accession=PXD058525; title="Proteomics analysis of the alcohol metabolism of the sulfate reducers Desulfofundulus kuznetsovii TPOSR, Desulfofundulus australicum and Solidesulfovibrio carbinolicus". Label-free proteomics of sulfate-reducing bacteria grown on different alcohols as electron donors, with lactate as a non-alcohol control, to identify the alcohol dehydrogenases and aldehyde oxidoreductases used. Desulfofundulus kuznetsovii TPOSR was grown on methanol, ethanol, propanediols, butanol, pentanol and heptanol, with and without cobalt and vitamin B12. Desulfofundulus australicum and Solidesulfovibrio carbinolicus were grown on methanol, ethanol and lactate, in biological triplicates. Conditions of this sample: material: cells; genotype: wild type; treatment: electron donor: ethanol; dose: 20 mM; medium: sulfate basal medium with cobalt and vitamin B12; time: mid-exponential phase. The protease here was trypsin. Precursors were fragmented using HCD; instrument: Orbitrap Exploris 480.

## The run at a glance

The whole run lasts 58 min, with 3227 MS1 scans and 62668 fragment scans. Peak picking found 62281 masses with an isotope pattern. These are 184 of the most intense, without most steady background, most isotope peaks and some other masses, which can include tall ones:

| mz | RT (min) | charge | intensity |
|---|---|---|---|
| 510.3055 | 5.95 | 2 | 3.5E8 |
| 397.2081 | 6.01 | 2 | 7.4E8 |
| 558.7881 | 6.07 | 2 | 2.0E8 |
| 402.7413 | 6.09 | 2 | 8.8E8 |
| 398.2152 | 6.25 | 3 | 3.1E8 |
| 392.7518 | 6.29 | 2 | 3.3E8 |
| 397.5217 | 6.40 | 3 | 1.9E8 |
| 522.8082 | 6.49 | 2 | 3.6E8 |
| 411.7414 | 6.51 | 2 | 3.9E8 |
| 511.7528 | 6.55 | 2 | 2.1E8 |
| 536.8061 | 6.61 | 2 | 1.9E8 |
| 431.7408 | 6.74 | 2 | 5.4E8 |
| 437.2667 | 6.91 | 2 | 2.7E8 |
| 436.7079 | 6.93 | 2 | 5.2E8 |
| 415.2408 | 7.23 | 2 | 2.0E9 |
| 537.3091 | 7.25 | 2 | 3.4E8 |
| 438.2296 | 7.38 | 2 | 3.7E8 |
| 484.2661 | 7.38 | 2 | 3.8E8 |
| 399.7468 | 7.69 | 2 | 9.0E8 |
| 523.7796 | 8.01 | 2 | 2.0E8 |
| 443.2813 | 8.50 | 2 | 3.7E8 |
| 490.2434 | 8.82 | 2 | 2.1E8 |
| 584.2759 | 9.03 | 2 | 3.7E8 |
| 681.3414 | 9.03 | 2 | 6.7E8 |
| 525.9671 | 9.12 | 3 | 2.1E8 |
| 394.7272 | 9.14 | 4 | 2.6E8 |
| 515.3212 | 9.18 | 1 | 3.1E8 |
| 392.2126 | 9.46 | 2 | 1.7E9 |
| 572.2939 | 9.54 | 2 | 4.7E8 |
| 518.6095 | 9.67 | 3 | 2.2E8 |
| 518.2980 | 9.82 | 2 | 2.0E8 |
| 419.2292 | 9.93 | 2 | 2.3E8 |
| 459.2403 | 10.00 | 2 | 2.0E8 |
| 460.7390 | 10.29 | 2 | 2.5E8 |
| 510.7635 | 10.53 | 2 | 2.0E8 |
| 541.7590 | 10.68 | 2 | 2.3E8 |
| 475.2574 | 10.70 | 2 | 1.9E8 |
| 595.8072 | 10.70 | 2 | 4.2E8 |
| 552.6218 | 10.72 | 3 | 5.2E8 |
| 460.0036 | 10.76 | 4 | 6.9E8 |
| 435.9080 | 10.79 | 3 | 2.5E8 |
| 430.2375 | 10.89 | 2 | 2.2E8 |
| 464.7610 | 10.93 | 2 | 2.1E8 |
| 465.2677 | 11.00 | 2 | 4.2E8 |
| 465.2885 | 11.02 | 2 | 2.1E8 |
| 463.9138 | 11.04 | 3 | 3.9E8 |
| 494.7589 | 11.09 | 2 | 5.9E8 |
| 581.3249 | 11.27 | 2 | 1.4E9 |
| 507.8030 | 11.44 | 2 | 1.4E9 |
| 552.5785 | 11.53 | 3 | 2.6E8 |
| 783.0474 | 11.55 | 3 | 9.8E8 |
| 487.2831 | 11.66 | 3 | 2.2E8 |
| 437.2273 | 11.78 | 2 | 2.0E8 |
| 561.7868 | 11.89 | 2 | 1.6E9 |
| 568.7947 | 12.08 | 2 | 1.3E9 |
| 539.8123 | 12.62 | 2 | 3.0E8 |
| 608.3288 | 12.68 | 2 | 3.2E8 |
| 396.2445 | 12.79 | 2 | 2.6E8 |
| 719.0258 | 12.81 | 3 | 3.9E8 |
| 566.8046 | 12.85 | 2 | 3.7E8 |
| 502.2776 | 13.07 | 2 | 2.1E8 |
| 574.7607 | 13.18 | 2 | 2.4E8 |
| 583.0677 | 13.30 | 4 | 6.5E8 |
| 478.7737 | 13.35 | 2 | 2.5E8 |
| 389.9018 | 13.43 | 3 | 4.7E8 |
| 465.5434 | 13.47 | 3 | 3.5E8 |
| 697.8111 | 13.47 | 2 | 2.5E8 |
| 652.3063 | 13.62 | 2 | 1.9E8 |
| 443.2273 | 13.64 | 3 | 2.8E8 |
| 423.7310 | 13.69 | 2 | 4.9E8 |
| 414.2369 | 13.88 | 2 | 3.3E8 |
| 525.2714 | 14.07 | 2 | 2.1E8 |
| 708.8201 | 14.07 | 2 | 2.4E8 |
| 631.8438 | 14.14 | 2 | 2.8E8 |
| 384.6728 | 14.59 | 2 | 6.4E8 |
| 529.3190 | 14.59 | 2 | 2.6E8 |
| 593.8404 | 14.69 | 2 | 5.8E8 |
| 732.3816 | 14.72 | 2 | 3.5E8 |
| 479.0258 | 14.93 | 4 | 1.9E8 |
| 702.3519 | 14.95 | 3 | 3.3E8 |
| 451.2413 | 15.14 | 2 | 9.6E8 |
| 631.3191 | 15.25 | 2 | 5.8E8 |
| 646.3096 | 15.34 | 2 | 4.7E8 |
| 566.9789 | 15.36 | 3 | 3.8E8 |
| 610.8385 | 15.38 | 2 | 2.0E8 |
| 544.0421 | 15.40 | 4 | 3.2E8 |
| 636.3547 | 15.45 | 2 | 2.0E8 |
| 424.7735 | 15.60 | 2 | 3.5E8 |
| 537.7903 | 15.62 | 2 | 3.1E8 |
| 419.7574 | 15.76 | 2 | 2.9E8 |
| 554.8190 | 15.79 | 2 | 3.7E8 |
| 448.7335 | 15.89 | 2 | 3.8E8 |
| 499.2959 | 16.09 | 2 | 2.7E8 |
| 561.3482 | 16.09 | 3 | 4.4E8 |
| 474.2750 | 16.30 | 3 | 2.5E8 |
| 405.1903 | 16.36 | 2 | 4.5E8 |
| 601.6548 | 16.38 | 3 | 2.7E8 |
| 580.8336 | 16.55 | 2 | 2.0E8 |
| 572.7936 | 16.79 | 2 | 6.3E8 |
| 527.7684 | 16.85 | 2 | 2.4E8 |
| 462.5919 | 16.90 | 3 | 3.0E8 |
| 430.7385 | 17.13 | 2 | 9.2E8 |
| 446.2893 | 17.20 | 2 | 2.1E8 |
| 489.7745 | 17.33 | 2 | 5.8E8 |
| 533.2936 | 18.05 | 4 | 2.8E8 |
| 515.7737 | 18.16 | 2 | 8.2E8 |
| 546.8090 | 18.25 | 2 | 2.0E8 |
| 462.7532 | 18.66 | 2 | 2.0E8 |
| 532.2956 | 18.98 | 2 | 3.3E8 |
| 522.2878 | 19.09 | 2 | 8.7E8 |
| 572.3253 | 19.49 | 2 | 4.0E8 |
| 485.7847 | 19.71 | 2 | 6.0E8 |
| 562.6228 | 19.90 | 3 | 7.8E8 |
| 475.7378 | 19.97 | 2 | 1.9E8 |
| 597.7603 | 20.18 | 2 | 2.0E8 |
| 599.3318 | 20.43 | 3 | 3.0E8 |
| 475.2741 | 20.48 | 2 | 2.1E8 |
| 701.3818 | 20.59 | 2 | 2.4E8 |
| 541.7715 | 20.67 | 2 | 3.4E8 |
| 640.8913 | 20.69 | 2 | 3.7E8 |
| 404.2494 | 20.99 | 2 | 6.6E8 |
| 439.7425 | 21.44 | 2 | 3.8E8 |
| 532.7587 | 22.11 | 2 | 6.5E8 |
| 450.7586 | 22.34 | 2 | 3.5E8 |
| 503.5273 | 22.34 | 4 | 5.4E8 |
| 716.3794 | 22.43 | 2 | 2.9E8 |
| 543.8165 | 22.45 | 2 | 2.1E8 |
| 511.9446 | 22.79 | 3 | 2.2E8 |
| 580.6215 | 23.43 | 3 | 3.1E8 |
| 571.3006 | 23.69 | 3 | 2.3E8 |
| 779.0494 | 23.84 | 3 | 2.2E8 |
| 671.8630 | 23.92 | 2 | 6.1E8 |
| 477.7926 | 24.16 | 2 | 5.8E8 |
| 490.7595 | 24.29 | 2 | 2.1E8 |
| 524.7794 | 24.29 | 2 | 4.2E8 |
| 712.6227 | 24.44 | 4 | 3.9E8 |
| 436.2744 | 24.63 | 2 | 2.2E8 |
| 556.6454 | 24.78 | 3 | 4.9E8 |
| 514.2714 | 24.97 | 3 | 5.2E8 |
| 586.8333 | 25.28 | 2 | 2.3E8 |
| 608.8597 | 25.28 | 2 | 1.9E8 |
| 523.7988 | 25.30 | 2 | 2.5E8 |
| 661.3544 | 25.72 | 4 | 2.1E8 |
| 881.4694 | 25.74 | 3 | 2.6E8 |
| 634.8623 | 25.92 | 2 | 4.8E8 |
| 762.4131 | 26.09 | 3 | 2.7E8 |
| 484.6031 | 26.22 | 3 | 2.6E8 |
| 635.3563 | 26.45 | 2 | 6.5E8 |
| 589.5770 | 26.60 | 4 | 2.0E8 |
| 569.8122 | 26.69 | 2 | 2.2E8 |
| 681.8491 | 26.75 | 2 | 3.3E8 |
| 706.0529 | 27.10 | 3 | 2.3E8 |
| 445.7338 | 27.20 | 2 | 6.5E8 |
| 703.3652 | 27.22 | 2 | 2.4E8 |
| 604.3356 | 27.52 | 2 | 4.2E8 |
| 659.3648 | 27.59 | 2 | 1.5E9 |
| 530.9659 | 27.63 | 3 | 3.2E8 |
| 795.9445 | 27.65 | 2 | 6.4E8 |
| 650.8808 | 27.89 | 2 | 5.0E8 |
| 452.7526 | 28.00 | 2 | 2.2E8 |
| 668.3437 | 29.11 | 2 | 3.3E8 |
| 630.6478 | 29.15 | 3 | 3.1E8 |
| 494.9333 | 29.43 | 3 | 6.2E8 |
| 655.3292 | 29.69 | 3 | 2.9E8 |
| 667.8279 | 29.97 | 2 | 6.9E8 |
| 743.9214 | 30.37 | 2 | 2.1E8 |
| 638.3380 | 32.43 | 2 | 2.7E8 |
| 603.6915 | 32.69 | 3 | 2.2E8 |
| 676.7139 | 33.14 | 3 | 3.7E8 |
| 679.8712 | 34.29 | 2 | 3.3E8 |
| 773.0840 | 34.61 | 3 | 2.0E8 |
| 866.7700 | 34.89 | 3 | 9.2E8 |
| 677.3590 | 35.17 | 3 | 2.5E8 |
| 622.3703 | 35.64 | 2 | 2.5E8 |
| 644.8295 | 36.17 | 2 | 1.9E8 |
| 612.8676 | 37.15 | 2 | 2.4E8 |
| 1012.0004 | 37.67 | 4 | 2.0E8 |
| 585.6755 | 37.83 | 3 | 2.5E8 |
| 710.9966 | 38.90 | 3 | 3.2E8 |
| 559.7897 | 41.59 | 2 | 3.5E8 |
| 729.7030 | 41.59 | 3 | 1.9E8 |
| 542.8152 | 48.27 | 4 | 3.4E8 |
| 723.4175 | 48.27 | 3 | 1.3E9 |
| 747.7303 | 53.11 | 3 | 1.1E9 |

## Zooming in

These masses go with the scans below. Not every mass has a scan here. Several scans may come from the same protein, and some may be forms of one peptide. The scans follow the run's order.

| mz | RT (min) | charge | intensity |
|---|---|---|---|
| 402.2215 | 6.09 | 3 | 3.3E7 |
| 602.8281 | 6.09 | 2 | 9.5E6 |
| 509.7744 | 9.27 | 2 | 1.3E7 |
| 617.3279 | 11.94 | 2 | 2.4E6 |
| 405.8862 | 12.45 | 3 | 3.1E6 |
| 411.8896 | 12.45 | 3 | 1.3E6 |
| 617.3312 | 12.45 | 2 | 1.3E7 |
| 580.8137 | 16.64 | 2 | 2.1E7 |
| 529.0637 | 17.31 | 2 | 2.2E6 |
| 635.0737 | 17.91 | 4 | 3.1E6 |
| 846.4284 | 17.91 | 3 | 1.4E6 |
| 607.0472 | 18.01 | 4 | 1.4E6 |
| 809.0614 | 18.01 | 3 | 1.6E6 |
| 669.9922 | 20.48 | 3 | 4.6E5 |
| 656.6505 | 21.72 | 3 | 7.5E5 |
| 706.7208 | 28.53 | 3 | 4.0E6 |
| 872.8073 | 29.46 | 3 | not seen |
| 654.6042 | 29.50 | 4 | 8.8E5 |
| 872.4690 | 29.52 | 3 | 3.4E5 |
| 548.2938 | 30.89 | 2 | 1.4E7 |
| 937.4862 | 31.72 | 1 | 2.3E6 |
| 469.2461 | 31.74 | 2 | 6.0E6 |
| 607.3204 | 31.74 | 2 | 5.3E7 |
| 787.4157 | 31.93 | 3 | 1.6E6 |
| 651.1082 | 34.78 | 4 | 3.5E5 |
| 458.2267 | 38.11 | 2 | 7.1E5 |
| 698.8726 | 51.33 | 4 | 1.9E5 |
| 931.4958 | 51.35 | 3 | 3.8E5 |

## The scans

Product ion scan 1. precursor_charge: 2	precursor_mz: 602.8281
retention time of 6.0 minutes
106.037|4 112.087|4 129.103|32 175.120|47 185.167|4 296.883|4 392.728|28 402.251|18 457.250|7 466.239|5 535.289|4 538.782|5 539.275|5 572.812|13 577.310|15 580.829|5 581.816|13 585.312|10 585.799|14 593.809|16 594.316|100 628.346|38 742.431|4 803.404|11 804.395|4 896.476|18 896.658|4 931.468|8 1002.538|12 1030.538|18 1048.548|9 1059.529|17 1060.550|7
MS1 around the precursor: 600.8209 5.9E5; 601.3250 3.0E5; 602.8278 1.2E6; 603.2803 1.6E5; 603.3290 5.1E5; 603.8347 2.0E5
Candidates:
1) KYERPEQVR: confident
Source protein: Periplasmic chaperone PpiD (C3Y92_03140, A0A4P6HMG5, Solidesulfovibrio carbinolicus)
Ions assigned:
ion	m/z
imm(R-17)	112.087
y1	175.120
y6^2+	392.728
y3	402.251
y7^2+	457.250
b7^2+	466.239
y8^2+	538.782
b4	577.310
precursor-17^2+	594.316
y5	628.346
b6	803.404
y7-17	896.476
b7	931.468
a8	1002.538
b8	1030.538
y8-17	1059.529

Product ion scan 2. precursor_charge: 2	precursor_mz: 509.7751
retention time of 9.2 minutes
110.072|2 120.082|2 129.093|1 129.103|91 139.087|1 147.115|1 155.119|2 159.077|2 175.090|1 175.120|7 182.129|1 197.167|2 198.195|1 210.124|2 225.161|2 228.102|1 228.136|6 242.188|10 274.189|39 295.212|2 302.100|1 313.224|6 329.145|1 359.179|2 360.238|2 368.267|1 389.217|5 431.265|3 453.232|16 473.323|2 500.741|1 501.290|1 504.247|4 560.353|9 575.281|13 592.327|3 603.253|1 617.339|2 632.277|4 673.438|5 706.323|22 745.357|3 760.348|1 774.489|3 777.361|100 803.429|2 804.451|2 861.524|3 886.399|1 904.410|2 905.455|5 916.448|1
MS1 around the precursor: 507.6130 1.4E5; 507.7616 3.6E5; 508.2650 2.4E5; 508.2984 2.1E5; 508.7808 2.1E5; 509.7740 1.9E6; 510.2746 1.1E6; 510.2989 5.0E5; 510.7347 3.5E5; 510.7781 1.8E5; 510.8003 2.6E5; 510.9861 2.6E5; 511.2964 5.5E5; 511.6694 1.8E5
Candidates:
1) LKAMADDVR: confident
Source protein: Periplasmic chaperone PpiD (C3Y92_03140, A0A4P6HMG5, Solidesulfovibrio carbinolicus)
Ions assigned:
ion	m/z
y1	175.120
b2-17	225.161
b2	242.188
y2	274.189
b3-18	295.212
int ADD	302.100
b3	313.224
y3	389.217
y8^2+	453.232
y4	504.247
y5	575.281
y6	706.323
b7	745.357
y7	777.361
y8	905.455
Another precursor seems to contribute: TGSTISLGKR (2+), giving b2 159.077, y3 360.238, y4 473.323, y5 560.353, y6 673.438, y7 774.489, y8 861.524

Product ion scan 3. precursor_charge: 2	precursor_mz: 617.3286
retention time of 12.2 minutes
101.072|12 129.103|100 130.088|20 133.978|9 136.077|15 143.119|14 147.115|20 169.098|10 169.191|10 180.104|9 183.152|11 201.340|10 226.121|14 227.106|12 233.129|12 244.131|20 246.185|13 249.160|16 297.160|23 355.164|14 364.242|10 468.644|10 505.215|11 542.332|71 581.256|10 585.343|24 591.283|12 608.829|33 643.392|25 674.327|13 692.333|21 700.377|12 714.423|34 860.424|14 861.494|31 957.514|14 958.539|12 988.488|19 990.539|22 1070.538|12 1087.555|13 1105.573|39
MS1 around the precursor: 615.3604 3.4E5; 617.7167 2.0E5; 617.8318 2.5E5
Candidates:
1) KDEFATPAQVK: confident
Source protein: Periplasmic chaperone PpiD (C3Y92_03140, A0A4P6HMG5, Solidesulfovibrio carbinolicus)
Ions assigned:
ion	m/z
imm(Q)	101.072
y1-18	129.103
y1-17	130.088
y1	147.115
int PA	169.098
b2-18	226.121
b2-17	227.106
b2	244.131
y2	246.185
int PAQ	297.160
b3-18	355.164
y5	542.332
b5	591.283
precursor-17^2+	608.829
y6	643.392
b6-18	674.327
b6	692.333
y7	714.423
b8	860.424
y8	861.494
b9	988.488
y9	990.539
b10-17	1070.538
b10	1087.555
y10	1105.573

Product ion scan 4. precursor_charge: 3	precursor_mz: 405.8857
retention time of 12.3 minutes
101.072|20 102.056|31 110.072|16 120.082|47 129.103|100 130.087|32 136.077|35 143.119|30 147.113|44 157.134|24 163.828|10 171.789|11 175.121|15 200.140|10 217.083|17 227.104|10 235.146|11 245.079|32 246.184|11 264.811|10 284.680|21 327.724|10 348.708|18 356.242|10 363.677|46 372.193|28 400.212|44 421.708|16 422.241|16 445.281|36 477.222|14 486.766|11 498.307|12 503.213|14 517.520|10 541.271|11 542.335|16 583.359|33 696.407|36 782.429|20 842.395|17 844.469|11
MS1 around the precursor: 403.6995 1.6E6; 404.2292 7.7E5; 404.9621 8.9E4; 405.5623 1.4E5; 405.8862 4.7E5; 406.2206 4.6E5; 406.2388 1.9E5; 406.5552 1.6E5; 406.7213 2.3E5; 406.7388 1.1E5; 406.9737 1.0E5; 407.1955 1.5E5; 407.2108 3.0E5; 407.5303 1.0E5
Against scan 3, this peptide measures about 18.01 Da lighter. The peaks in common include that scan's y1, y2 and y5. Shifted by that mass: that scan's y7 to 696.407.
Candidates:
1) KDEFAT[Dehydrated]PAQVK: probable
Source protein: Periplasmic chaperone PpiD (C3Y92_03140, A0A4P6HMG5, Solidesulfovibrio carbinolicus)
Ions assigned:
ion	m/z
imm(Q)	101.072
imm(E)	102.056
imm(F)	120.082
y1-18	129.103
y1-17	130.087
y1	147.113
b2-17	227.104
y2	246.184
y7^2+	348.708
precursor-17^3+	400.212
b8^2+	421.708
y8^2+	422.241
y4	445.281
b9-17^2+	477.222
y9^2+	486.766
b4-17	503.213
y5	542.335
y7	696.407
b8	842.395

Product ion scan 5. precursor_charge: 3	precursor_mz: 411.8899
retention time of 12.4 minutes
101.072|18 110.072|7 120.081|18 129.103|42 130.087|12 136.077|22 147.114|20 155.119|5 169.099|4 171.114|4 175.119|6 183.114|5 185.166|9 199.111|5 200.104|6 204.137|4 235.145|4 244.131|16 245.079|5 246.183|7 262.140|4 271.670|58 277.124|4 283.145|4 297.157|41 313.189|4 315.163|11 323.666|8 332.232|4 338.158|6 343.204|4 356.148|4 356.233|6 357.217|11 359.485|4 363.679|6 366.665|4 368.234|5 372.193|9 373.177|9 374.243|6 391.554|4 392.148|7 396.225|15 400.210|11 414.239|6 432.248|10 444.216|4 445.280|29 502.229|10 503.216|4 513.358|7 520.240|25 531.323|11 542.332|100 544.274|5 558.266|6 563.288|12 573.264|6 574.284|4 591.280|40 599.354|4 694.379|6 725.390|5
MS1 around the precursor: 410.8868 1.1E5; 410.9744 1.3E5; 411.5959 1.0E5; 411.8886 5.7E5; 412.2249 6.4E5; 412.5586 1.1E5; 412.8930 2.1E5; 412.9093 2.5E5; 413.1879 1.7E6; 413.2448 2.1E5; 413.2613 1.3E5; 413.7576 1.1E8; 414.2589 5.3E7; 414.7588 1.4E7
Same neutral mass as scan 3, at another charge and at about the same time. The peaks in common include scan 3's b2, b5, y1, y2 and y5.
Candidates:
1) KDEFATPAQVK: confident
Source protein: Periplasmic chaperone PpiD (C3Y92_03140, A0A4P6HMG5, Solidesulfovibrio carbinolicus)
Ions assigned:
ion	m/z
imm(Q)	101.072
imm(F)	120.081
y1-18	129.103
y1-17	130.087
y1	147.114
int PA	169.099
int TP-28	171.114
int TP	199.111
int AQ	200.104
b2	244.131
int DE	245.079
y2	246.183
y5^2+	271.670
int PAQ	297.157
y6-18^2+	313.189
b6-17^2+	338.158
b3-17	356.148
y3-18	356.233
y3-17	357.217
b3	373.177
y3	374.243
int DEF	392.148
int PAQV	396.225
y4	445.280
b4-18	502.229
b4-17	503.216
b4	520.240
y5	542.332
b10^2+	544.274
a5	563.288
b5-18	573.264
b5	591.280

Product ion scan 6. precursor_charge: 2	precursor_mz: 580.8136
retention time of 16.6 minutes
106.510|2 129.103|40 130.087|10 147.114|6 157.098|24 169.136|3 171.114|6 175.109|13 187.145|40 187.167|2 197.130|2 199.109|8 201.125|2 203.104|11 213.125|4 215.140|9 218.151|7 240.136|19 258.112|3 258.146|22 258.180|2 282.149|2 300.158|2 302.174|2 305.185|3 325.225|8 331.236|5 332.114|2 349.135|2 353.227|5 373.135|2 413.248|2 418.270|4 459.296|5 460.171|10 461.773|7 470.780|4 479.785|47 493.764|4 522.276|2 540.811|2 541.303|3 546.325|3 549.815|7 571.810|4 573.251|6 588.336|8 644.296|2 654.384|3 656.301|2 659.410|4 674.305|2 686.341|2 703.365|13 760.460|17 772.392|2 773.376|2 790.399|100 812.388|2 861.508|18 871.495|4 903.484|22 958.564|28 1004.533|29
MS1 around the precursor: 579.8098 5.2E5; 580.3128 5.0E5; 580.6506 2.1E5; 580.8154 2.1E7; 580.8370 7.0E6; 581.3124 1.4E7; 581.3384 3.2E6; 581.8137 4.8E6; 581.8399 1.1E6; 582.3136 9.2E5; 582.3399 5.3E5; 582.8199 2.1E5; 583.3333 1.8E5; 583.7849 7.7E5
Candidates:
1) GVTISDEQIAK: confident
Source protein: Periplasmic chaperone PpiD (C3Y92_03140, A0A4P6HMG5, Solidesulfovibrio carbinolicus)
Ions assigned:
ion	m/z
a2	129.103
y1-17	130.087
y1	147.114
b2	157.098
int TI-28	187.145
int TI-18	197.130
y2-17	201.125
int TI	215.140
y2	218.151
b3-18	240.136
int EQ	258.112
b3	258.146
int TIS	302.174
y3	331.236
int DEQ	373.135
y4	459.296
int SDEQ	460.171
y9-18^2+	493.764
precursor-18^2+	571.810
y5	588.336
y6-17	686.341
y6	703.365
y7-18	772.392
y7-17	773.376
y7	790.399
b8-18	812.388
y8	903.484
y9	1004.533
Another precursor seems to contribute: TTPTTLQIGTK (2+), giving b2 203.104, b3 300.158, y3 305.185, y4 418.270, y5 546.325, y6 659.410, y7 760.460, y8 861.508, y9 958.564

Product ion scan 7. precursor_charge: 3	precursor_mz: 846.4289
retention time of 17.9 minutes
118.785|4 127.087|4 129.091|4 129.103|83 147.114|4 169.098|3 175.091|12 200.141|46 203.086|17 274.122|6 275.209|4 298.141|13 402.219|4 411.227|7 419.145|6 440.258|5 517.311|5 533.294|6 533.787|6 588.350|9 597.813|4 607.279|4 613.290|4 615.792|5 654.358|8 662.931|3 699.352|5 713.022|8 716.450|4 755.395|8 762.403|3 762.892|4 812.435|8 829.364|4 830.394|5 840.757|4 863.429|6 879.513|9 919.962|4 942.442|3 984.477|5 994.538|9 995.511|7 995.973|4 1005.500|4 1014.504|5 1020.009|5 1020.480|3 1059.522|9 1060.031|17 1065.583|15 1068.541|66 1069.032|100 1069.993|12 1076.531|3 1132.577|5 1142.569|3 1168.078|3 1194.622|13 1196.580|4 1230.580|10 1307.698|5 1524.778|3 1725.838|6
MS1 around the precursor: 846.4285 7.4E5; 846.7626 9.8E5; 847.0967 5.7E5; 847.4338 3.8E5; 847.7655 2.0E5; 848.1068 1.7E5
Candidates:
1) AMAKPAEISDTDIEADYKANQKK: confident
Source protein: Periplasmic chaperone PpiD (C3Y92_03140, A0A4P6HMG5, Solidesulfovibrio carbinolicus)
Ions assigned:
ion	m/z
y1-18	129.103
y1	147.114
int PA	169.098
a2	175.091
int AK	200.141
b2	203.086
b3	274.122
y2	275.209
int PAE	298.141
b4	402.219
int PAEI	411.227
int SDTD	419.145
y7^2+	440.258
y4	517.311
y9^2+	533.294
y5	588.350
y10^2+	597.813
b12-17^2+	607.279
int PAEISD	613.290
b12^2+	615.792
y11^2+	654.358
b7	699.352
y6	716.450
y20^3+	755.395
y13^2+	762.403
b8	812.435
precursor-17^3+	840.757
y15^2+	863.429
y7	879.513
y16^2+	919.962
y17^2+	984.477
y8	994.538
b10	1014.504
y18^2+	1020.009
y19-18^2+	1059.522
y19-17^2+	1060.031
y9	1065.583
y19^2+	1068.541
y20^2+	1132.577
y21^2+	1168.078
y10	1194.622
b12	1230.580
y11	1307.698
y15	1725.838

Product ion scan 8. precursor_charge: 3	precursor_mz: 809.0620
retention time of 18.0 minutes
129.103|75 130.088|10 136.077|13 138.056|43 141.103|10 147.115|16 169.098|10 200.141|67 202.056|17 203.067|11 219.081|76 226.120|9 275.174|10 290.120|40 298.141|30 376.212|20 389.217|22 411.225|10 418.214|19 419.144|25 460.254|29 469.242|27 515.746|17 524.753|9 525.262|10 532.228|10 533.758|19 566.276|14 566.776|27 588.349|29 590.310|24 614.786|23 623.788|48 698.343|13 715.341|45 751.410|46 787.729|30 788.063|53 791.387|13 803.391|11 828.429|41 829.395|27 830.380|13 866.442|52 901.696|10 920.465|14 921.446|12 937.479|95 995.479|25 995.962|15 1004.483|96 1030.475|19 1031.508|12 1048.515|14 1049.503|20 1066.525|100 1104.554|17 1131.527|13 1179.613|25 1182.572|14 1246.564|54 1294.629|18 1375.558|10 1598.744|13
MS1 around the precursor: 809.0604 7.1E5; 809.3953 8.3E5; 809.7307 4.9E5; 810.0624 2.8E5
Candidates:
1) AM[Oxidation]AKPAEISDTDIEADYKANQK: confident
Source protein: Periplasmic chaperone PpiD (C3Y92_03140, A0A4P6HMG5, Solidesulfovibrio carbinolicus)
Ions assigned:
ion	m/z
y1-18	129.103
y1-17	130.088
imm(Y)	136.077
int PA-28	141.103
y1	147.115
int PA	169.098
int AK	200.141
int SD	203.067
b2	219.081
b3-64	226.120
y2	275.174
b3	290.120
int PAE	298.141
y6^2+	376.212
y3	389.217
int PAEI	411.225
b4	418.214
int SDTD	419.144
y4	460.254
y8^2+	469.242
b10^2+	515.746
y9-18^2+	524.753
y9-17^2+	525.262
y9^2+	533.758
b11^2+	566.276
y5	588.349
y10^2+	590.310
b12-18^2+	614.786
b12^2+	623.788
y12^2+	698.343
b7	715.341
y6	751.410
precursor-64^3+	787.729
precursor-64^3+ isotope	788.063
precursor-17^3+	803.391
b8	828.429
y7	866.442
y8-17	920.465
y8	937.479
y18-18^2+	995.479
y18-17^2+	995.962
y18^2+	1004.483
b10	1030.475
y9-18	1048.515
y9-17	1049.503
y9	1066.525
b11	1131.527
y10	1179.613
b12-64	1182.572
b12	1246.564
y11	1294.629

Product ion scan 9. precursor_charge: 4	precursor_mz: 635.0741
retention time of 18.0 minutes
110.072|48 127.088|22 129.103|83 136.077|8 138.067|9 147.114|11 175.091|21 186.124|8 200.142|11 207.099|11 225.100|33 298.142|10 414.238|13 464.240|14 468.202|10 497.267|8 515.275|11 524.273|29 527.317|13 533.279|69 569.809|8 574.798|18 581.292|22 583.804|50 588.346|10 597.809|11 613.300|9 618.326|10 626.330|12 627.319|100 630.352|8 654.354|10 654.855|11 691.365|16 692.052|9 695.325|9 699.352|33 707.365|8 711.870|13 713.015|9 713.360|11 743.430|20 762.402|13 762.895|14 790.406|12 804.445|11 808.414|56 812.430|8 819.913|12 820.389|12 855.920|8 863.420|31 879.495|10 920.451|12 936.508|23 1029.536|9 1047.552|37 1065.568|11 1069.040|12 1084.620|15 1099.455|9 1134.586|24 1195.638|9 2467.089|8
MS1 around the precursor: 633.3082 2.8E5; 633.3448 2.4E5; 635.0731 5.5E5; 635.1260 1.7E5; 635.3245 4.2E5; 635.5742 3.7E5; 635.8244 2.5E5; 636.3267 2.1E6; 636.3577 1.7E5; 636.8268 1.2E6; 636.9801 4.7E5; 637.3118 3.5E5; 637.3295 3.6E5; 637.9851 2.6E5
Same neutral mass as scan 7, in a different charge state and at about the same time. The peaks in common include scan 7's y1, y5, y7, y9, y10^2+, y11^2+, y13^2+ and y15^2+.
Candidates:
1) AMAKPAEISDTDIEADYKANQKK: confident
Source protein: Periplasmic chaperone PpiD (C3Y92_03140, A0A4P6HMG5, Solidesulfovibrio carbinolicus)
Ions assigned:
ion	m/z
y1-18	129.103
imm(Y)	136.077
y1	147.114
a2	175.091
int PAE	298.142
y9-18^2+	524.273
y9^2+	533.279
y5	588.346
y10^2+	597.809
y11^2+	654.354
y11^2+ isotope	654.855
b7	699.352
y12^2+	711.870
y13^2+	762.402
b8	812.430
y14^2+	819.913
y15^2+	863.420
y7	879.495
y9-18	1047.552
y9	1065.568

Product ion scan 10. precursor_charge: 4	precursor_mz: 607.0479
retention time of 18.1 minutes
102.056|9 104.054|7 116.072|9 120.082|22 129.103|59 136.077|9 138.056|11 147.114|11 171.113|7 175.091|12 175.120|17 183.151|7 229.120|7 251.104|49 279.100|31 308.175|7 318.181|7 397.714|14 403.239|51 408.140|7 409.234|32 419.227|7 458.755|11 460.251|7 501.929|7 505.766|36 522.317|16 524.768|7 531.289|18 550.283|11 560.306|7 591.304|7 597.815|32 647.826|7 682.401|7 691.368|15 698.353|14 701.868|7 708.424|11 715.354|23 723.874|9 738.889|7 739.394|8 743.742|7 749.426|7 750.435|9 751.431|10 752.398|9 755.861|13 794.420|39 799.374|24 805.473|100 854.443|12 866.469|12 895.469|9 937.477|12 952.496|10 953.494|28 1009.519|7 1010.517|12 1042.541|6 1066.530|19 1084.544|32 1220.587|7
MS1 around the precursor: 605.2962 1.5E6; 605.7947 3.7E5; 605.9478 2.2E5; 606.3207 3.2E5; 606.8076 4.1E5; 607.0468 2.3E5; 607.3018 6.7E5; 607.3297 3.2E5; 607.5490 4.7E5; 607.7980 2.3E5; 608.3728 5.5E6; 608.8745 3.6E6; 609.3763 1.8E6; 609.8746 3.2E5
The same neutral mass as scan 8, in a different charge state and at about the same time. Recurring here: that scan's b7, y1, y4, y8, y9 and y12^2+.
Candidates:
1) AM[Oxidation]AKPAEISDTDIEADYKANQK: probable
Source protein: Periplasmic chaperone PpiD (C3Y92_03140, A0A4P6HMG5, Solidesulfovibrio carbinolicus)
Ions assigned:
ion	m/z
imm(E)	102.056
imm(M)	104.054
y1-18	129.103
imm(Y)	136.077
y1	147.114
y4	460.251
y9-18^2+	524.768
y11^2+	647.826
y12^2+	698.353
b7	715.354
y13^2+	755.861
y14^2+	799.374
y8	937.477
y9	1066.530
Another precursor seems to contribute: LGFTPHDIQGK (2+), giving b2 171.113, b3 318.181, y5 560.306, y7 794.420, y8 895.469, b9 1009.519, y9 1042.541

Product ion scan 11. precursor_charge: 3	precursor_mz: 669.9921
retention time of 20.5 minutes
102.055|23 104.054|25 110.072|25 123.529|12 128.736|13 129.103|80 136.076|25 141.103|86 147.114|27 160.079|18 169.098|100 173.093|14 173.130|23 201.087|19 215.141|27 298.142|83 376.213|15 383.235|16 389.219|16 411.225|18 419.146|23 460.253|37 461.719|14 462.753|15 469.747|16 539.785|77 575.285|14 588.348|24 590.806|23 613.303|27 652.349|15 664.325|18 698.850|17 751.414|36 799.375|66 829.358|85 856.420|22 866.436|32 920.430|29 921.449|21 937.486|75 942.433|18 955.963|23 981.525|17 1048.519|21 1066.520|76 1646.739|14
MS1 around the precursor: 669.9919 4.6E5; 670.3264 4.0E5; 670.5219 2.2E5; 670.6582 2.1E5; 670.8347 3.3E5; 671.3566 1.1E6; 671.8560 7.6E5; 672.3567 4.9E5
Relative to scan 10, this peptide measures about 417.21 Da lighter. Shared peaks include scan 10's y1, y4, y8, y9 and y14^2+. Moved by the same mass: that scan's b7 to 298.142 (b3 here).
Candidates:
1) PAEISDTDIEADYKANQK: confident
Source protein: Periplasmic chaperone PpiD (C3Y92_03140, A0A4P6HMG5, Solidesulfovibrio carbinolicus)
Ions assigned:
ion	m/z
imm(E)	102.055
y1-18	129.103
imm(Y)	136.076
a2	141.103
y1	147.114
b2	169.098
int AE-28	173.093
int AE	201.087
b3	298.142
y6^2+	376.213
y3	389.219
b4	411.225
int SDTD	419.146
y4	460.253
y5	588.348
precursor-17^3+	664.325
y6	751.414
y14^2+	799.375
b8	829.358
y7	866.436
y16^2+	920.430
y8	937.486
b9	942.433
y17^2+	955.963
y9-18	1048.519
y9	1066.520

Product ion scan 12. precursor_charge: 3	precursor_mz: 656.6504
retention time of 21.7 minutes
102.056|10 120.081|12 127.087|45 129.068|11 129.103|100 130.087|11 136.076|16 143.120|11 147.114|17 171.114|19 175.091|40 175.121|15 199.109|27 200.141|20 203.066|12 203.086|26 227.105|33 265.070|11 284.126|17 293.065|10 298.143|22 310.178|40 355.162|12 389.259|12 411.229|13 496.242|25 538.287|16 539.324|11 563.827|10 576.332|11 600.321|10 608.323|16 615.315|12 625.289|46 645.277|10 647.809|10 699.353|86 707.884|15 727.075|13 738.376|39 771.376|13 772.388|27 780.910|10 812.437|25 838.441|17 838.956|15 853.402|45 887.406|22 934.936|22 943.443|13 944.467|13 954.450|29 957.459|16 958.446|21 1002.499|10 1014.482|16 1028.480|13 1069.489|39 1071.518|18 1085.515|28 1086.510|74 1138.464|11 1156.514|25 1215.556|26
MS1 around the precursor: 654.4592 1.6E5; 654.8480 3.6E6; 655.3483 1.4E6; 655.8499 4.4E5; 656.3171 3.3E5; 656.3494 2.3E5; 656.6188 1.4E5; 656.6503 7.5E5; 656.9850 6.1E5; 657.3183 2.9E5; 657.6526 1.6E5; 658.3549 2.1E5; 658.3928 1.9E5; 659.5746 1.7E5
Against scan 7, this peptide measures about 569.34 Da lighter. Shared peaks include scan 7's b2, b7, b8, b10 and y1. Moved by the same mass: scan 7's y7 to 310.178 (y2 here), y9 to 496.242 (y4 here), y10 to 625.289 (y5 here), y11 to 738.376 (y6 here), y15 to 1156.514 (y10 here).
Candidates:
1) AMAKPAEISDTDIEADYK: confident
Source protein: Periplasmic chaperone PpiD (C3Y92_03140, A0A4P6HMG5, Solidesulfovibrio carbinolicus)
Ions assigned:
ion	m/z
imm(E)	102.056
y1-18	129.103
y1-17	130.087
imm(Y)	136.076
y1	147.114
a2	175.091
b2	203.086
int PAE	298.143
y2	310.178
int PAEI	411.229
y4	496.242
y5	625.289
b7	699.353
y6	738.376
b15^2+	772.388
b8	812.437
y7	853.402
y8	954.450
b10	1014.482
y9	1069.489
y10	1156.514

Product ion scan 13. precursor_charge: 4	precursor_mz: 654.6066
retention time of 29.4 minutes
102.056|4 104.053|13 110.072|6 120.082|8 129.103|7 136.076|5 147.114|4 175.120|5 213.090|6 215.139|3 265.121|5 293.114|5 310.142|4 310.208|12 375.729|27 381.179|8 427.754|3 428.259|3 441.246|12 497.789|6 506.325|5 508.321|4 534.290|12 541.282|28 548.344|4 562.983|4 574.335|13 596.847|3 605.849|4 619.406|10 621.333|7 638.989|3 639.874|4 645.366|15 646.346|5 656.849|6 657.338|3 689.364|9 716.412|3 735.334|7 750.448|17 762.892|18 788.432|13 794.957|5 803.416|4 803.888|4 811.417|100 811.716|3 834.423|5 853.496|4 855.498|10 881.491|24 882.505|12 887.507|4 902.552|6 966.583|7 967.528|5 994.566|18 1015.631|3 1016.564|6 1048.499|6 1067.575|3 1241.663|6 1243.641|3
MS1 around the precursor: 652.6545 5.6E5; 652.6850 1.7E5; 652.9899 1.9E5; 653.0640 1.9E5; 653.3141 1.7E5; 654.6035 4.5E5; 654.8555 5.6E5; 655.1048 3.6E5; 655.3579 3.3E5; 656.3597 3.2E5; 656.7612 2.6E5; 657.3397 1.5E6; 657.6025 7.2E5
Candidates:
1) VRHILMMLPPDAPQEVVDAAEKR: confident
Source protein: Periplasmic chaperone PpiD (C3Y92_03140, A0A4P6HMG5, Solidesulfovibrio carbinolicus)
Ions assigned:
ion	m/z
imm(E)	102.056
imm(M)	104.053
imm(H)	110.072
b2-17^2+	120.082
y1	175.120
int PD	213.090
int PPD	310.142
b5^2+	310.208
b6^2+	375.729
int PPDA	381.179
b7^2+	441.246
b8^2+	497.789
b4	506.325
y15^3+	541.282
y5	574.335
b5	619.406
y11^2+	621.333
y12^2+	656.849
y6	689.364
b6	750.448
y14^2+	762.892
y7	788.432
y15^2+	811.417
a7	853.496
b7	881.491
y8	887.507
a8	966.583
b8	994.566
y11	1241.663

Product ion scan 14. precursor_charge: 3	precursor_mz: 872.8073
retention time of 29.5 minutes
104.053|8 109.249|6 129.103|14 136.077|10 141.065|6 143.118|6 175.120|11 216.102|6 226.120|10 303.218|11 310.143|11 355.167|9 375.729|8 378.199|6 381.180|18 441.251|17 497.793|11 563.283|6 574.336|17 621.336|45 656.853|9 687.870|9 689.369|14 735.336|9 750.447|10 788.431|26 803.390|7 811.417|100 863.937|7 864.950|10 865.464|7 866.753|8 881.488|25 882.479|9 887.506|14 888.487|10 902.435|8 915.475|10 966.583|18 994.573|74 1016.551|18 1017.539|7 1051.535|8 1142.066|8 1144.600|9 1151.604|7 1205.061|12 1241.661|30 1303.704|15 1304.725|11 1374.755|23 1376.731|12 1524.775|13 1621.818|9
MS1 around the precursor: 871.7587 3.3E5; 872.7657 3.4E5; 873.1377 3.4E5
Candidates:
1) VRHILMMLPPDAPQEVVDAAEKR via the M+1 peak: confident
Source protein: Periplasmic chaperone PpiD (C3Y92_03140, A0A4P6HMG5, Solidesulfovibrio carbinolicus)
Ions assigned:
ion	m/z
imm(M)	104.053
y1	175.120
int PQ	226.120
y2	303.218
int PPD	310.143
int PQE	355.167
b6^2+	375.729
int PPDA	381.180
b7^2+	441.251
b8^2+	497.793
y5	574.336
y11^2+	621.336
y12^2+	656.853
b12^2+	687.870
y6	689.369
b6	750.447
y7	788.431
y15^2+	811.417
b15^2+	864.950
b7	881.488
y8	887.506
a8	966.583
b8	994.573
y9	1016.551
y10	1144.600
y11	1241.661
b11	1303.704
b12	1374.755
y14	1524.775
y15	1621.818

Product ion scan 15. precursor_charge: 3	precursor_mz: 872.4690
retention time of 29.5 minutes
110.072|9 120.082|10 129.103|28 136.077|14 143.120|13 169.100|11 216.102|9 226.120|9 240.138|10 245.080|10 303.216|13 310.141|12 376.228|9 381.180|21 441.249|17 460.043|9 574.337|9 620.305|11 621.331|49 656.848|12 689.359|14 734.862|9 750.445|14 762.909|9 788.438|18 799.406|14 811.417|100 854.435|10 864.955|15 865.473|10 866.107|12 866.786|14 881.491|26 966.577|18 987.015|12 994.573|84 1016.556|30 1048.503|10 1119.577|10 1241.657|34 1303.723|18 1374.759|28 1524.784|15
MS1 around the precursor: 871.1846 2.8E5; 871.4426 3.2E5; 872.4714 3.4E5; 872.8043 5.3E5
Same neutral mass as scan 13, at another charge and at about the same time. The peaks in common include that scan's b8, y5, y6, y7, y11, y11^2+, y12^2+ and y15^2+.
Candidates:
1) VRHILMMLPPDAPQEVVDAAEKR: confident
Source protein: Periplasmic chaperone PpiD (C3Y92_03140, A0A4P6HMG5, Solidesulfovibrio carbinolicus)
Ions assigned:
ion	m/z
imm(H)	110.072
b2-17^2+	120.082
int AP	169.100
int PQ	226.120
y2	303.216
int PPD	310.141
int PPDA	381.180
b7^2+	441.249
y5	574.337
y11^2+	621.331
y12^2+	656.848
y6	689.359
b6	750.445
y7	788.438
y15^2+	811.417
b15^2+	864.955
precursor-17^3+	866.786
b7	881.491
a8	966.577
b8	994.573
y9	1016.556
y11	1241.657
b11	1303.723
b12	1374.759
y14	1524.784

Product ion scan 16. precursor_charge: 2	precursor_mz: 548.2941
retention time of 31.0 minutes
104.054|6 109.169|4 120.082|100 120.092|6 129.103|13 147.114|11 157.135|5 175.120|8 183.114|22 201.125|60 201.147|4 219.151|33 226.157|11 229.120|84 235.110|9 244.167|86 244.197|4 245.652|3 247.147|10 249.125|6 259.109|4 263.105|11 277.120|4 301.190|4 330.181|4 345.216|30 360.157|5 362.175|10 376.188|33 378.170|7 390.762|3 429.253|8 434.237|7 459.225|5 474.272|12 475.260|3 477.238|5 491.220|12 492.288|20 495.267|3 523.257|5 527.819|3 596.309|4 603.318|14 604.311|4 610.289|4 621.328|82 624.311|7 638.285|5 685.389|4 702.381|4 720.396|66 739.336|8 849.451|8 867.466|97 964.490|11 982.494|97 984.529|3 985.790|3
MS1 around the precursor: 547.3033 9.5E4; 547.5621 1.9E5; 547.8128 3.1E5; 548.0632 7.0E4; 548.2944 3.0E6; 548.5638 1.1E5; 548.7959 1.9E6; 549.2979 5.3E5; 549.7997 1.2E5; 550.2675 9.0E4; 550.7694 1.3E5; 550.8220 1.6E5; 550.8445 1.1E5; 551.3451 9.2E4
Candidates:
1) IDFVEFTPK: confident
Source protein: Periplasmic chaperone PpiD (C3Y92_03140, A0A4P6HMG5, Solidesulfovibrio carbinolicus)
Ions assigned:
ion	m/z
imm(F)	120.082
y1-18	129.103
y1	147.114
a2	201.125
int FV-28	219.151
y2-18	226.157
b2	229.120
int DF-28	235.110
y2	244.167
int FV	247.147
int FT	249.125
int EF-18	259.109
int DF	263.105
int EF	277.120
y3	345.216
int EFT-18	360.157
int DFV	362.175
b3	376.188
int EFT	378.170
y7^2+	434.237
y4-18	474.272
b4	475.260
int VEFT	477.238
int DFVE	491.220
y4	492.288
int FVEF	523.257
y5-18	603.318
y5	621.328
y6-18	702.381
y6	720.396
y7-18	849.451
y7	867.466
y8-18	964.490
y8	982.494

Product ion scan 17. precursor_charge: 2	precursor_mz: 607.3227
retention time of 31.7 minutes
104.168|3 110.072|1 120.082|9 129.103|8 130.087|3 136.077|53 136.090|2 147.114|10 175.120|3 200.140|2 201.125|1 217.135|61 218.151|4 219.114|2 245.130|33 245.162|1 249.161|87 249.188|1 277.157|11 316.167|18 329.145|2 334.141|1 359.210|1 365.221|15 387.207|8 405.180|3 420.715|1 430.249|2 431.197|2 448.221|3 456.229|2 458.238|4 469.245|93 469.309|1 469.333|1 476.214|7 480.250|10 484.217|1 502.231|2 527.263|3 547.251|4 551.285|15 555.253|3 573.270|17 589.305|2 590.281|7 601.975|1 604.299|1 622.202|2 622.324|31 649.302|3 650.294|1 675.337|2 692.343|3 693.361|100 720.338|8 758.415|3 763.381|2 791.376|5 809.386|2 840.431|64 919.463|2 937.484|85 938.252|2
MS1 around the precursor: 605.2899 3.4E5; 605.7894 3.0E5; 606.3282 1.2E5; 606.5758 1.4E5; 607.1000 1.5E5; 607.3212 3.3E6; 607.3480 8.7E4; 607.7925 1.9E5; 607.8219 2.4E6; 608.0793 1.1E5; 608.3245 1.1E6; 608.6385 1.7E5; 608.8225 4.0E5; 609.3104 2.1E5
Candidates:
1) YIPFAAADFAK: confident
Source protein: Periplasmic chaperone PpiD (C3Y92_03140, A0A4P6HMG5, Solidesulfovibrio carbinolicus)
Ions assigned:
ion	m/z
imm(F)	120.082
y1-18	129.103
y1-17	130.087
imm(Y)	136.077
y1	147.114
y2-18	200.140
y2-17	201.125
int PF-28	217.135
y2	218.151
int FA	219.114
int PF	245.130
a2	249.161
b2	277.157
int PFA	316.167
int AAAD	329.145
int ADF	334.141
y3	365.221
int PFAA	387.207
int AADF	405.180
y8^2+	420.715
y9^2+	469.245
y4	480.250
y5	551.285
int PFAAAD	573.270
y6	622.324
y7	693.361
y8	840.431
y9	937.484

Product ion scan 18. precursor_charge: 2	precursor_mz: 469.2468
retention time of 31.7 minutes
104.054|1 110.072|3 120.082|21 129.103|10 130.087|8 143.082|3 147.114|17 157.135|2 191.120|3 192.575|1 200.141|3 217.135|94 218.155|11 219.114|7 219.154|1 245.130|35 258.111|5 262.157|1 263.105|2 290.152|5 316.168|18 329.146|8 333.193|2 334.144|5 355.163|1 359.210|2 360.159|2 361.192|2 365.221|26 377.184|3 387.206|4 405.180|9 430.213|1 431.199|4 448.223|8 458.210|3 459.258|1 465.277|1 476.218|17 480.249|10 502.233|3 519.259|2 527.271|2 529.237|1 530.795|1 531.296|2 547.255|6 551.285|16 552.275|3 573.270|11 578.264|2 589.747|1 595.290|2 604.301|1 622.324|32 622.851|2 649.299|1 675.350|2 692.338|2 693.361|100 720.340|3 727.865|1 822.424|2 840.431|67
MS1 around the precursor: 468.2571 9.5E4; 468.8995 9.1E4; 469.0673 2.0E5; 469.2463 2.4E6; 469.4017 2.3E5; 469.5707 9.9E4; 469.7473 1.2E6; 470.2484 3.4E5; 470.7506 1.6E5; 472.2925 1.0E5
Against scan 17, this peptide measures about 276.15 Da lighter. The two peak together, so the shorter may have broken off the longer in the ion source. The peaks in common include that scan's y1, y3, y4, y5, y6, y7 and y8.
Candidates:
1) PFAAADFAK: confident
Source protein: Periplasmic chaperone PpiD (C3Y92_03140, A0A4P6HMG5, Solidesulfovibrio carbinolicus)
Ions assigned:
ion	m/z
imm(F)	120.082
y1-18	129.103
y1-17	130.087
int AA	143.082
y1	147.114
int FA-28	191.120
y2-18	200.141
a2	217.135
int FA	219.114
b2	245.130
int AAD	258.111
int DF	263.105
int FAA	290.152
b3	316.168
int AAAD	329.146
int ADF	334.144
a4	359.210
int FAAA	361.192
y3	365.221
b4	387.206
int AADF	405.180
y4	480.249
y5	551.285
b6	573.270
y6	622.324
y7-18	675.350
y7	693.361
b7	720.340
y8-18	822.424
y8	840.431

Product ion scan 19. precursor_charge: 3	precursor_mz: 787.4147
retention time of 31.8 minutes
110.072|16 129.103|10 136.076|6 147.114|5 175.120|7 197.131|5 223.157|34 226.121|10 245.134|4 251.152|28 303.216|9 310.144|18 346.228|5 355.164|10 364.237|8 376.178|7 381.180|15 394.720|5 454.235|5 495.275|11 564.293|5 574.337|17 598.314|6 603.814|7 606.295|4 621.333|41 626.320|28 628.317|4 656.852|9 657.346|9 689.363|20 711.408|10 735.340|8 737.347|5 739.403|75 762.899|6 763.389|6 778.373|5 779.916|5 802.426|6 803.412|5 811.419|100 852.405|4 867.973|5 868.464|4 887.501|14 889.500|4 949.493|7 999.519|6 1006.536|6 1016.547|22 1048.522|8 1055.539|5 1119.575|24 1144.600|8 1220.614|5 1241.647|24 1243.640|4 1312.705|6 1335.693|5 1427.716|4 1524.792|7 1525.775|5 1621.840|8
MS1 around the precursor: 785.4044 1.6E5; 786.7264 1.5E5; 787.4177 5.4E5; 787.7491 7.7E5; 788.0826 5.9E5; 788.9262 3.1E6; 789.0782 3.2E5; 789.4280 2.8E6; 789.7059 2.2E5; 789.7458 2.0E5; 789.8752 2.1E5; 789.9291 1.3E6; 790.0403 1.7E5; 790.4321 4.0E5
Relative to scan 15, the neutral mass is about 255.16 Da lighter. The peaks in common include that scan's y5, y6, y9, y11, y11^2+, y12^2+, y14 and y15^2+. Shifted by that mass: that scan's b6 to 495.275 (b4 here), b7 to 626.320 (b5 here), b8 to 739.403 (b6 here), b12 to 1119.575 (b10 here).
Candidates:
1) HILMMLPPDAPQEVVDAAEKR: confident
Source protein: Periplasmic chaperone PpiD (C3Y92_03140, A0A4P6HMG5, Solidesulfovibrio carbinolicus)
Ions assigned:
ion	m/z
imm(H)	110.072
y1	175.120
a2	223.157
int PQ	226.121
int LM	245.134
b2	251.152
y2	303.216
int PPD	310.144
b3-18	346.228
int PQE	355.164
b3	364.237
int LMM	376.178
int PPDA	381.180
y7^2+	394.720
int PQEV	454.235
b4	495.275
y10-17^2+	564.293
y5	574.337
int PPDAPQ	606.295
y11^2+	621.333
b5	626.320
y12^2+	656.852
y6	689.363
a6	711.408
b6	739.403
y14^2+	762.899
y15-18^2+	802.426
y15^2+	811.419
y16^2+	867.973
y8	887.501
y9-17	999.519
y9	1016.547
y19^2+	1055.539
b10	1119.575
y10	1144.600
y11	1241.647
y12	1312.705
y13	1427.716
y14	1524.792
y15	1621.840

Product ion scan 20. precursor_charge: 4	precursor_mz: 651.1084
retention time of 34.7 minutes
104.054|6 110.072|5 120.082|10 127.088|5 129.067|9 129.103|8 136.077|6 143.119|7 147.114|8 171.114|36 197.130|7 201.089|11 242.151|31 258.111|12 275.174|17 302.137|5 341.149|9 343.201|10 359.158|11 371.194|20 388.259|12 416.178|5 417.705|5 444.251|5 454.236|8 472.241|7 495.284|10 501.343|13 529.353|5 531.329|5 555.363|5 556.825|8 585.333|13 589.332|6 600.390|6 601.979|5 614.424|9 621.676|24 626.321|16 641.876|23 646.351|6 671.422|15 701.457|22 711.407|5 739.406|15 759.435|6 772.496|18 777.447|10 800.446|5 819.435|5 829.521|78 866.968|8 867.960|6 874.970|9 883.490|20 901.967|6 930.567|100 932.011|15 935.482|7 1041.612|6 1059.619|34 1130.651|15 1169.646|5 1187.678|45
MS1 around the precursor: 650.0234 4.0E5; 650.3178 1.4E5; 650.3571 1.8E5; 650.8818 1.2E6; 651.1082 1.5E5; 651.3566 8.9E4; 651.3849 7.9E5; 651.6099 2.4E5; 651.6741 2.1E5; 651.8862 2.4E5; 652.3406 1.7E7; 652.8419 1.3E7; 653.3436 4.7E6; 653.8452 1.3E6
Against scan 19, the neutral mass is about 241.18 Da heavier. Shared peaks include scan 19's b4, b5 and b6. Shifted by that mass, divided by the ion's charge: that scan's y12^2+ to 777.447 (y14^2+ here), y14^2+ to 883.490 (y16^2+ here), y15^2+ to 932.011 (y17^2+ here).
Candidates:
1) HILMMLPPDAPQEVVDAAEKRLK: probable
Source protein: Periplasmic chaperone PpiD (C3Y92_03140, A0A4P6HMG5, Solidesulfovibrio carbinolicus)
Ions assigned:
ion	m/z
imm(M)	104.054
imm(H)	110.072
y1-18	129.103
y1	147.114
b4	495.284
y16^3+	589.332
y17^3+	621.676
b5	626.321
a6	711.407
b6	739.406
y14^2+	777.447
y16-17^2+	874.970
y16^2+	883.490
y17^2+	932.011
Another precursor seems to contribute: IGAETGASILLGAK (2+), giving b2 171.114, b3 242.151, y3 275.174, b4 371.194, y4 388.259, b5 472.241, y5 501.343, y8 772.496, y9 829.521, y10 930.567, y11 1059.619, y12 1130.651, y13 1187.678

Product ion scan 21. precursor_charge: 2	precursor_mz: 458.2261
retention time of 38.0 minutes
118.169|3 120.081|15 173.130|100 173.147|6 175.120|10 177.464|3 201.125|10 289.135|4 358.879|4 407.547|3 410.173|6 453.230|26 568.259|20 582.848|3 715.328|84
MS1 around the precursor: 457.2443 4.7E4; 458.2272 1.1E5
Candidates:
1) SIFDFMR: confident
Source protein: Periplasmic chaperone PpiD (C3Y92_03140, A0A4P6HMG5, Solidesulfovibrio carbinolicus)
Ions assigned:
ion	m/z
imm(F)	120.081
a2	173.130
y1	175.120
b2	201.125
y2-17	289.135
int FDF	410.173
y3	453.230
y4	568.259
y5	715.328

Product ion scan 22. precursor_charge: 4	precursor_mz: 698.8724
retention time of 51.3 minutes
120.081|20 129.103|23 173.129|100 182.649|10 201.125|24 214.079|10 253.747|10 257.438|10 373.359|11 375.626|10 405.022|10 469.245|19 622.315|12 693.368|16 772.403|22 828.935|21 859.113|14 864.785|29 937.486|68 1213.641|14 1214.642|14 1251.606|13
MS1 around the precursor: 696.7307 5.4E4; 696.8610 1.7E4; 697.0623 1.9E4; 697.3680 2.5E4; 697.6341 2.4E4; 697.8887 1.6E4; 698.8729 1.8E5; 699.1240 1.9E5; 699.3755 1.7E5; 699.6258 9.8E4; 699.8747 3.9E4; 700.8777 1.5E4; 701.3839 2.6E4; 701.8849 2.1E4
Against scan 17, the neutral mass is about 1578.83 Da heavier. Shared peaks include that scan's y6, y7, y9 and y9^2+.
Candidates:
1) SIFDFMREQAIIKYIPFAAADFAK: probable
Source protein: Periplasmic chaperone PpiD (C3Y92_03140, A0A4P6HMG5, Solidesulfovibrio carbinolicus)
Ions assigned:
ion	m/z
imm(F)	120.081
y1-18	129.103
a2	173.129
b2	201.125
y9^2+	469.245
y6	622.315
y7	693.368
b22^3+	859.113
y22^3+	864.785
y9	937.486
y11	1213.641
b21^2+	1214.642

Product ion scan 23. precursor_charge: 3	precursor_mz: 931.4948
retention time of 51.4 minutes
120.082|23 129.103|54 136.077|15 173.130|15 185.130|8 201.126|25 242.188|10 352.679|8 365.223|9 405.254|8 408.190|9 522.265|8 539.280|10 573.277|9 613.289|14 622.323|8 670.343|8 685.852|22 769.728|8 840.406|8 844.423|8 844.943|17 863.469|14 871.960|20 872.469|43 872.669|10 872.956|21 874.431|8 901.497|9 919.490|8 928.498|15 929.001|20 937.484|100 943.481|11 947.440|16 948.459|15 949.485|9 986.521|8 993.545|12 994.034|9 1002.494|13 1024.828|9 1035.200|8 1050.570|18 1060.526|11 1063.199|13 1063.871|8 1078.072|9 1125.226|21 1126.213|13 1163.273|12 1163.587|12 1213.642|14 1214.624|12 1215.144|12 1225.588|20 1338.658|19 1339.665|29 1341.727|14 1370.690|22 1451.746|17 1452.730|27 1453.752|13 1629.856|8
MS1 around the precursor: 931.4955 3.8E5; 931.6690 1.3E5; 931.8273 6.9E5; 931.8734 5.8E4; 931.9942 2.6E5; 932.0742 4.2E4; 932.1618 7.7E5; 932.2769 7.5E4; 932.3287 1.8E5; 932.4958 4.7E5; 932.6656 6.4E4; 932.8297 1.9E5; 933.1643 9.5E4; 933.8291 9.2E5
The same neutral mass as scan 22, in a different charge state and at about the same time. The peaks in common include that scan's b2, b21^2+, y6, y9 and y11.
Candidates:
1) SIFDFMREQAIIKYIPFAAADFAK: probable
Source protein: Periplasmic chaperone PpiD (C3Y92_03140, A0A4P6HMG5, Solidesulfovibrio carbinolicus)
Ions assigned:
ion	m/z
imm(F)	120.082
y1-18	129.103
imm(Y)	136.077
a2	173.130
b2	201.126
y3	365.223
int IKY	405.254
b10^2+	613.289
y6	622.323
b14^2+	871.960
b15-18^2+	919.490
b15^2+	928.498
b15^2+ isotope	929.001
y9	937.484
y10	1050.570
y11	1213.642
b21^2+	1214.624
b10	1225.588
b11	1338.658
b11 isotope	1339.665
y12	1341.727
b12	1451.746

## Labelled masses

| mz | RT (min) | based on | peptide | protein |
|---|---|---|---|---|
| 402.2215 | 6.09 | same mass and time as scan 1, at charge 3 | KYERPEQVR | Periplasmic chaperone PpiD (A0A4P6HMG5) |
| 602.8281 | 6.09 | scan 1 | KYERPEQVR | Periplasmic chaperone PpiD (A0A4P6HMG5) |
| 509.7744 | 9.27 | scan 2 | LKAMADDVR | Periplasmic chaperone PpiD (A0A4P6HMG5) |
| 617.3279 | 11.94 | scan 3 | KDEFATPAQVK | Periplasmic chaperone PpiD (A0A4P6HMG5) |
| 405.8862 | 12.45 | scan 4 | KDEFAT[Dehydrated]PAQVK | Periplasmic chaperone PpiD (A0A4P6HMG5) |
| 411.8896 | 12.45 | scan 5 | KDEFATPAQVK | Periplasmic chaperone PpiD (A0A4P6HMG5) |
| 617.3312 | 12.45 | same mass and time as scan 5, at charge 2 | KDEFATPAQVK | Periplasmic chaperone PpiD (A0A4P6HMG5) |
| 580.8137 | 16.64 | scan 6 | GVTISDEQIAK | Periplasmic chaperone PpiD (A0A4P6HMG5) |
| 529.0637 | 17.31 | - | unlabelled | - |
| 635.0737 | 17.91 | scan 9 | AMAKPAEISDTDIEADYKANQKK | Periplasmic chaperone PpiD (A0A4P6HMG5) |
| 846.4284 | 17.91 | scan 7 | AMAKPAEISDTDIEADYKANQKK | Periplasmic chaperone PpiD (A0A4P6HMG5) |
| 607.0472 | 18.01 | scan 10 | AM[Oxidation]AKPAEISDTDIEADYKANQK | Periplasmic chaperone PpiD (A0A4P6HMG5) |
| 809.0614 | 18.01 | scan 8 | AM[Oxidation]AKPAEISDTDIEADYKANQK | Periplasmic chaperone PpiD (A0A4P6HMG5) |
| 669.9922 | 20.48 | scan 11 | PAEISDTDIEADYKANQK | Periplasmic chaperone PpiD (A0A4P6HMG5) |
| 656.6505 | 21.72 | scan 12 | AMAKPAEISDTDIEADYK | Periplasmic chaperone PpiD (A0A4P6HMG5) |
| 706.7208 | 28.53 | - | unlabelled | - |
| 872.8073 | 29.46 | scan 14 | VRHILMMLPPDAPQEVVDAAEKR via the M+1 peak | Periplasmic chaperone PpiD (A0A4P6HMG5) |
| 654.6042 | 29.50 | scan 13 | VRHILMMLPPDAPQEVVDAAEKR | Periplasmic chaperone PpiD (A0A4P6HMG5) |
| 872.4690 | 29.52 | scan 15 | VRHILMMLPPDAPQEVVDAAEKR | Periplasmic chaperone PpiD (A0A4P6HMG5) |
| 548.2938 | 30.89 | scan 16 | IDFVEFTPK | Periplasmic chaperone PpiD (A0A4P6HMG5) |
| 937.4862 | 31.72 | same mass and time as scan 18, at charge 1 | PFAAADFAK | Periplasmic chaperone PpiD (A0A4P6HMG5) |
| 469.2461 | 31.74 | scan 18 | PFAAADFAK | Periplasmic chaperone PpiD (A0A4P6HMG5) |
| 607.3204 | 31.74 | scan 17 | YIPFAAADFAK | Periplasmic chaperone PpiD (A0A4P6HMG5) |
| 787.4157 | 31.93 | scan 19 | HILMMLPPDAPQEVVDAAEKR | Periplasmic chaperone PpiD (A0A4P6HMG5) |
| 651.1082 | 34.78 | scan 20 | HILMMLPPDAPQEVVDAAEKRLK | Periplasmic chaperone PpiD (A0A4P6HMG5) |
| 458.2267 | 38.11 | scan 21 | SIFDFMR | Periplasmic chaperone PpiD (A0A4P6HMG5) |
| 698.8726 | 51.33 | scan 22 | SIFDFMREQAIIKYIPFAAADFAK | Periplasmic chaperone PpiD (A0A4P6HMG5) |
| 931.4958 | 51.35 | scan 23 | SIFDFMREQAIIKYIPFAAADFAK | Periplasmic chaperone PpiD (A0A4P6HMG5) |

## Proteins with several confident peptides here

- Scans 1, 2, 3, 4, 5, 6, 7, 8, 9, 10, 11, 12, 13, 14, 15, 16, 17, 18, 19, 20, 21, 22 and 23: 16 peptides of Periplasmic chaperone PpiD (C3Y92_03140, A0A4P6HMG5, Solidesulfovibrio carbinolicus). These scans cover residues 178-212 and 218-300 of its 650 residues.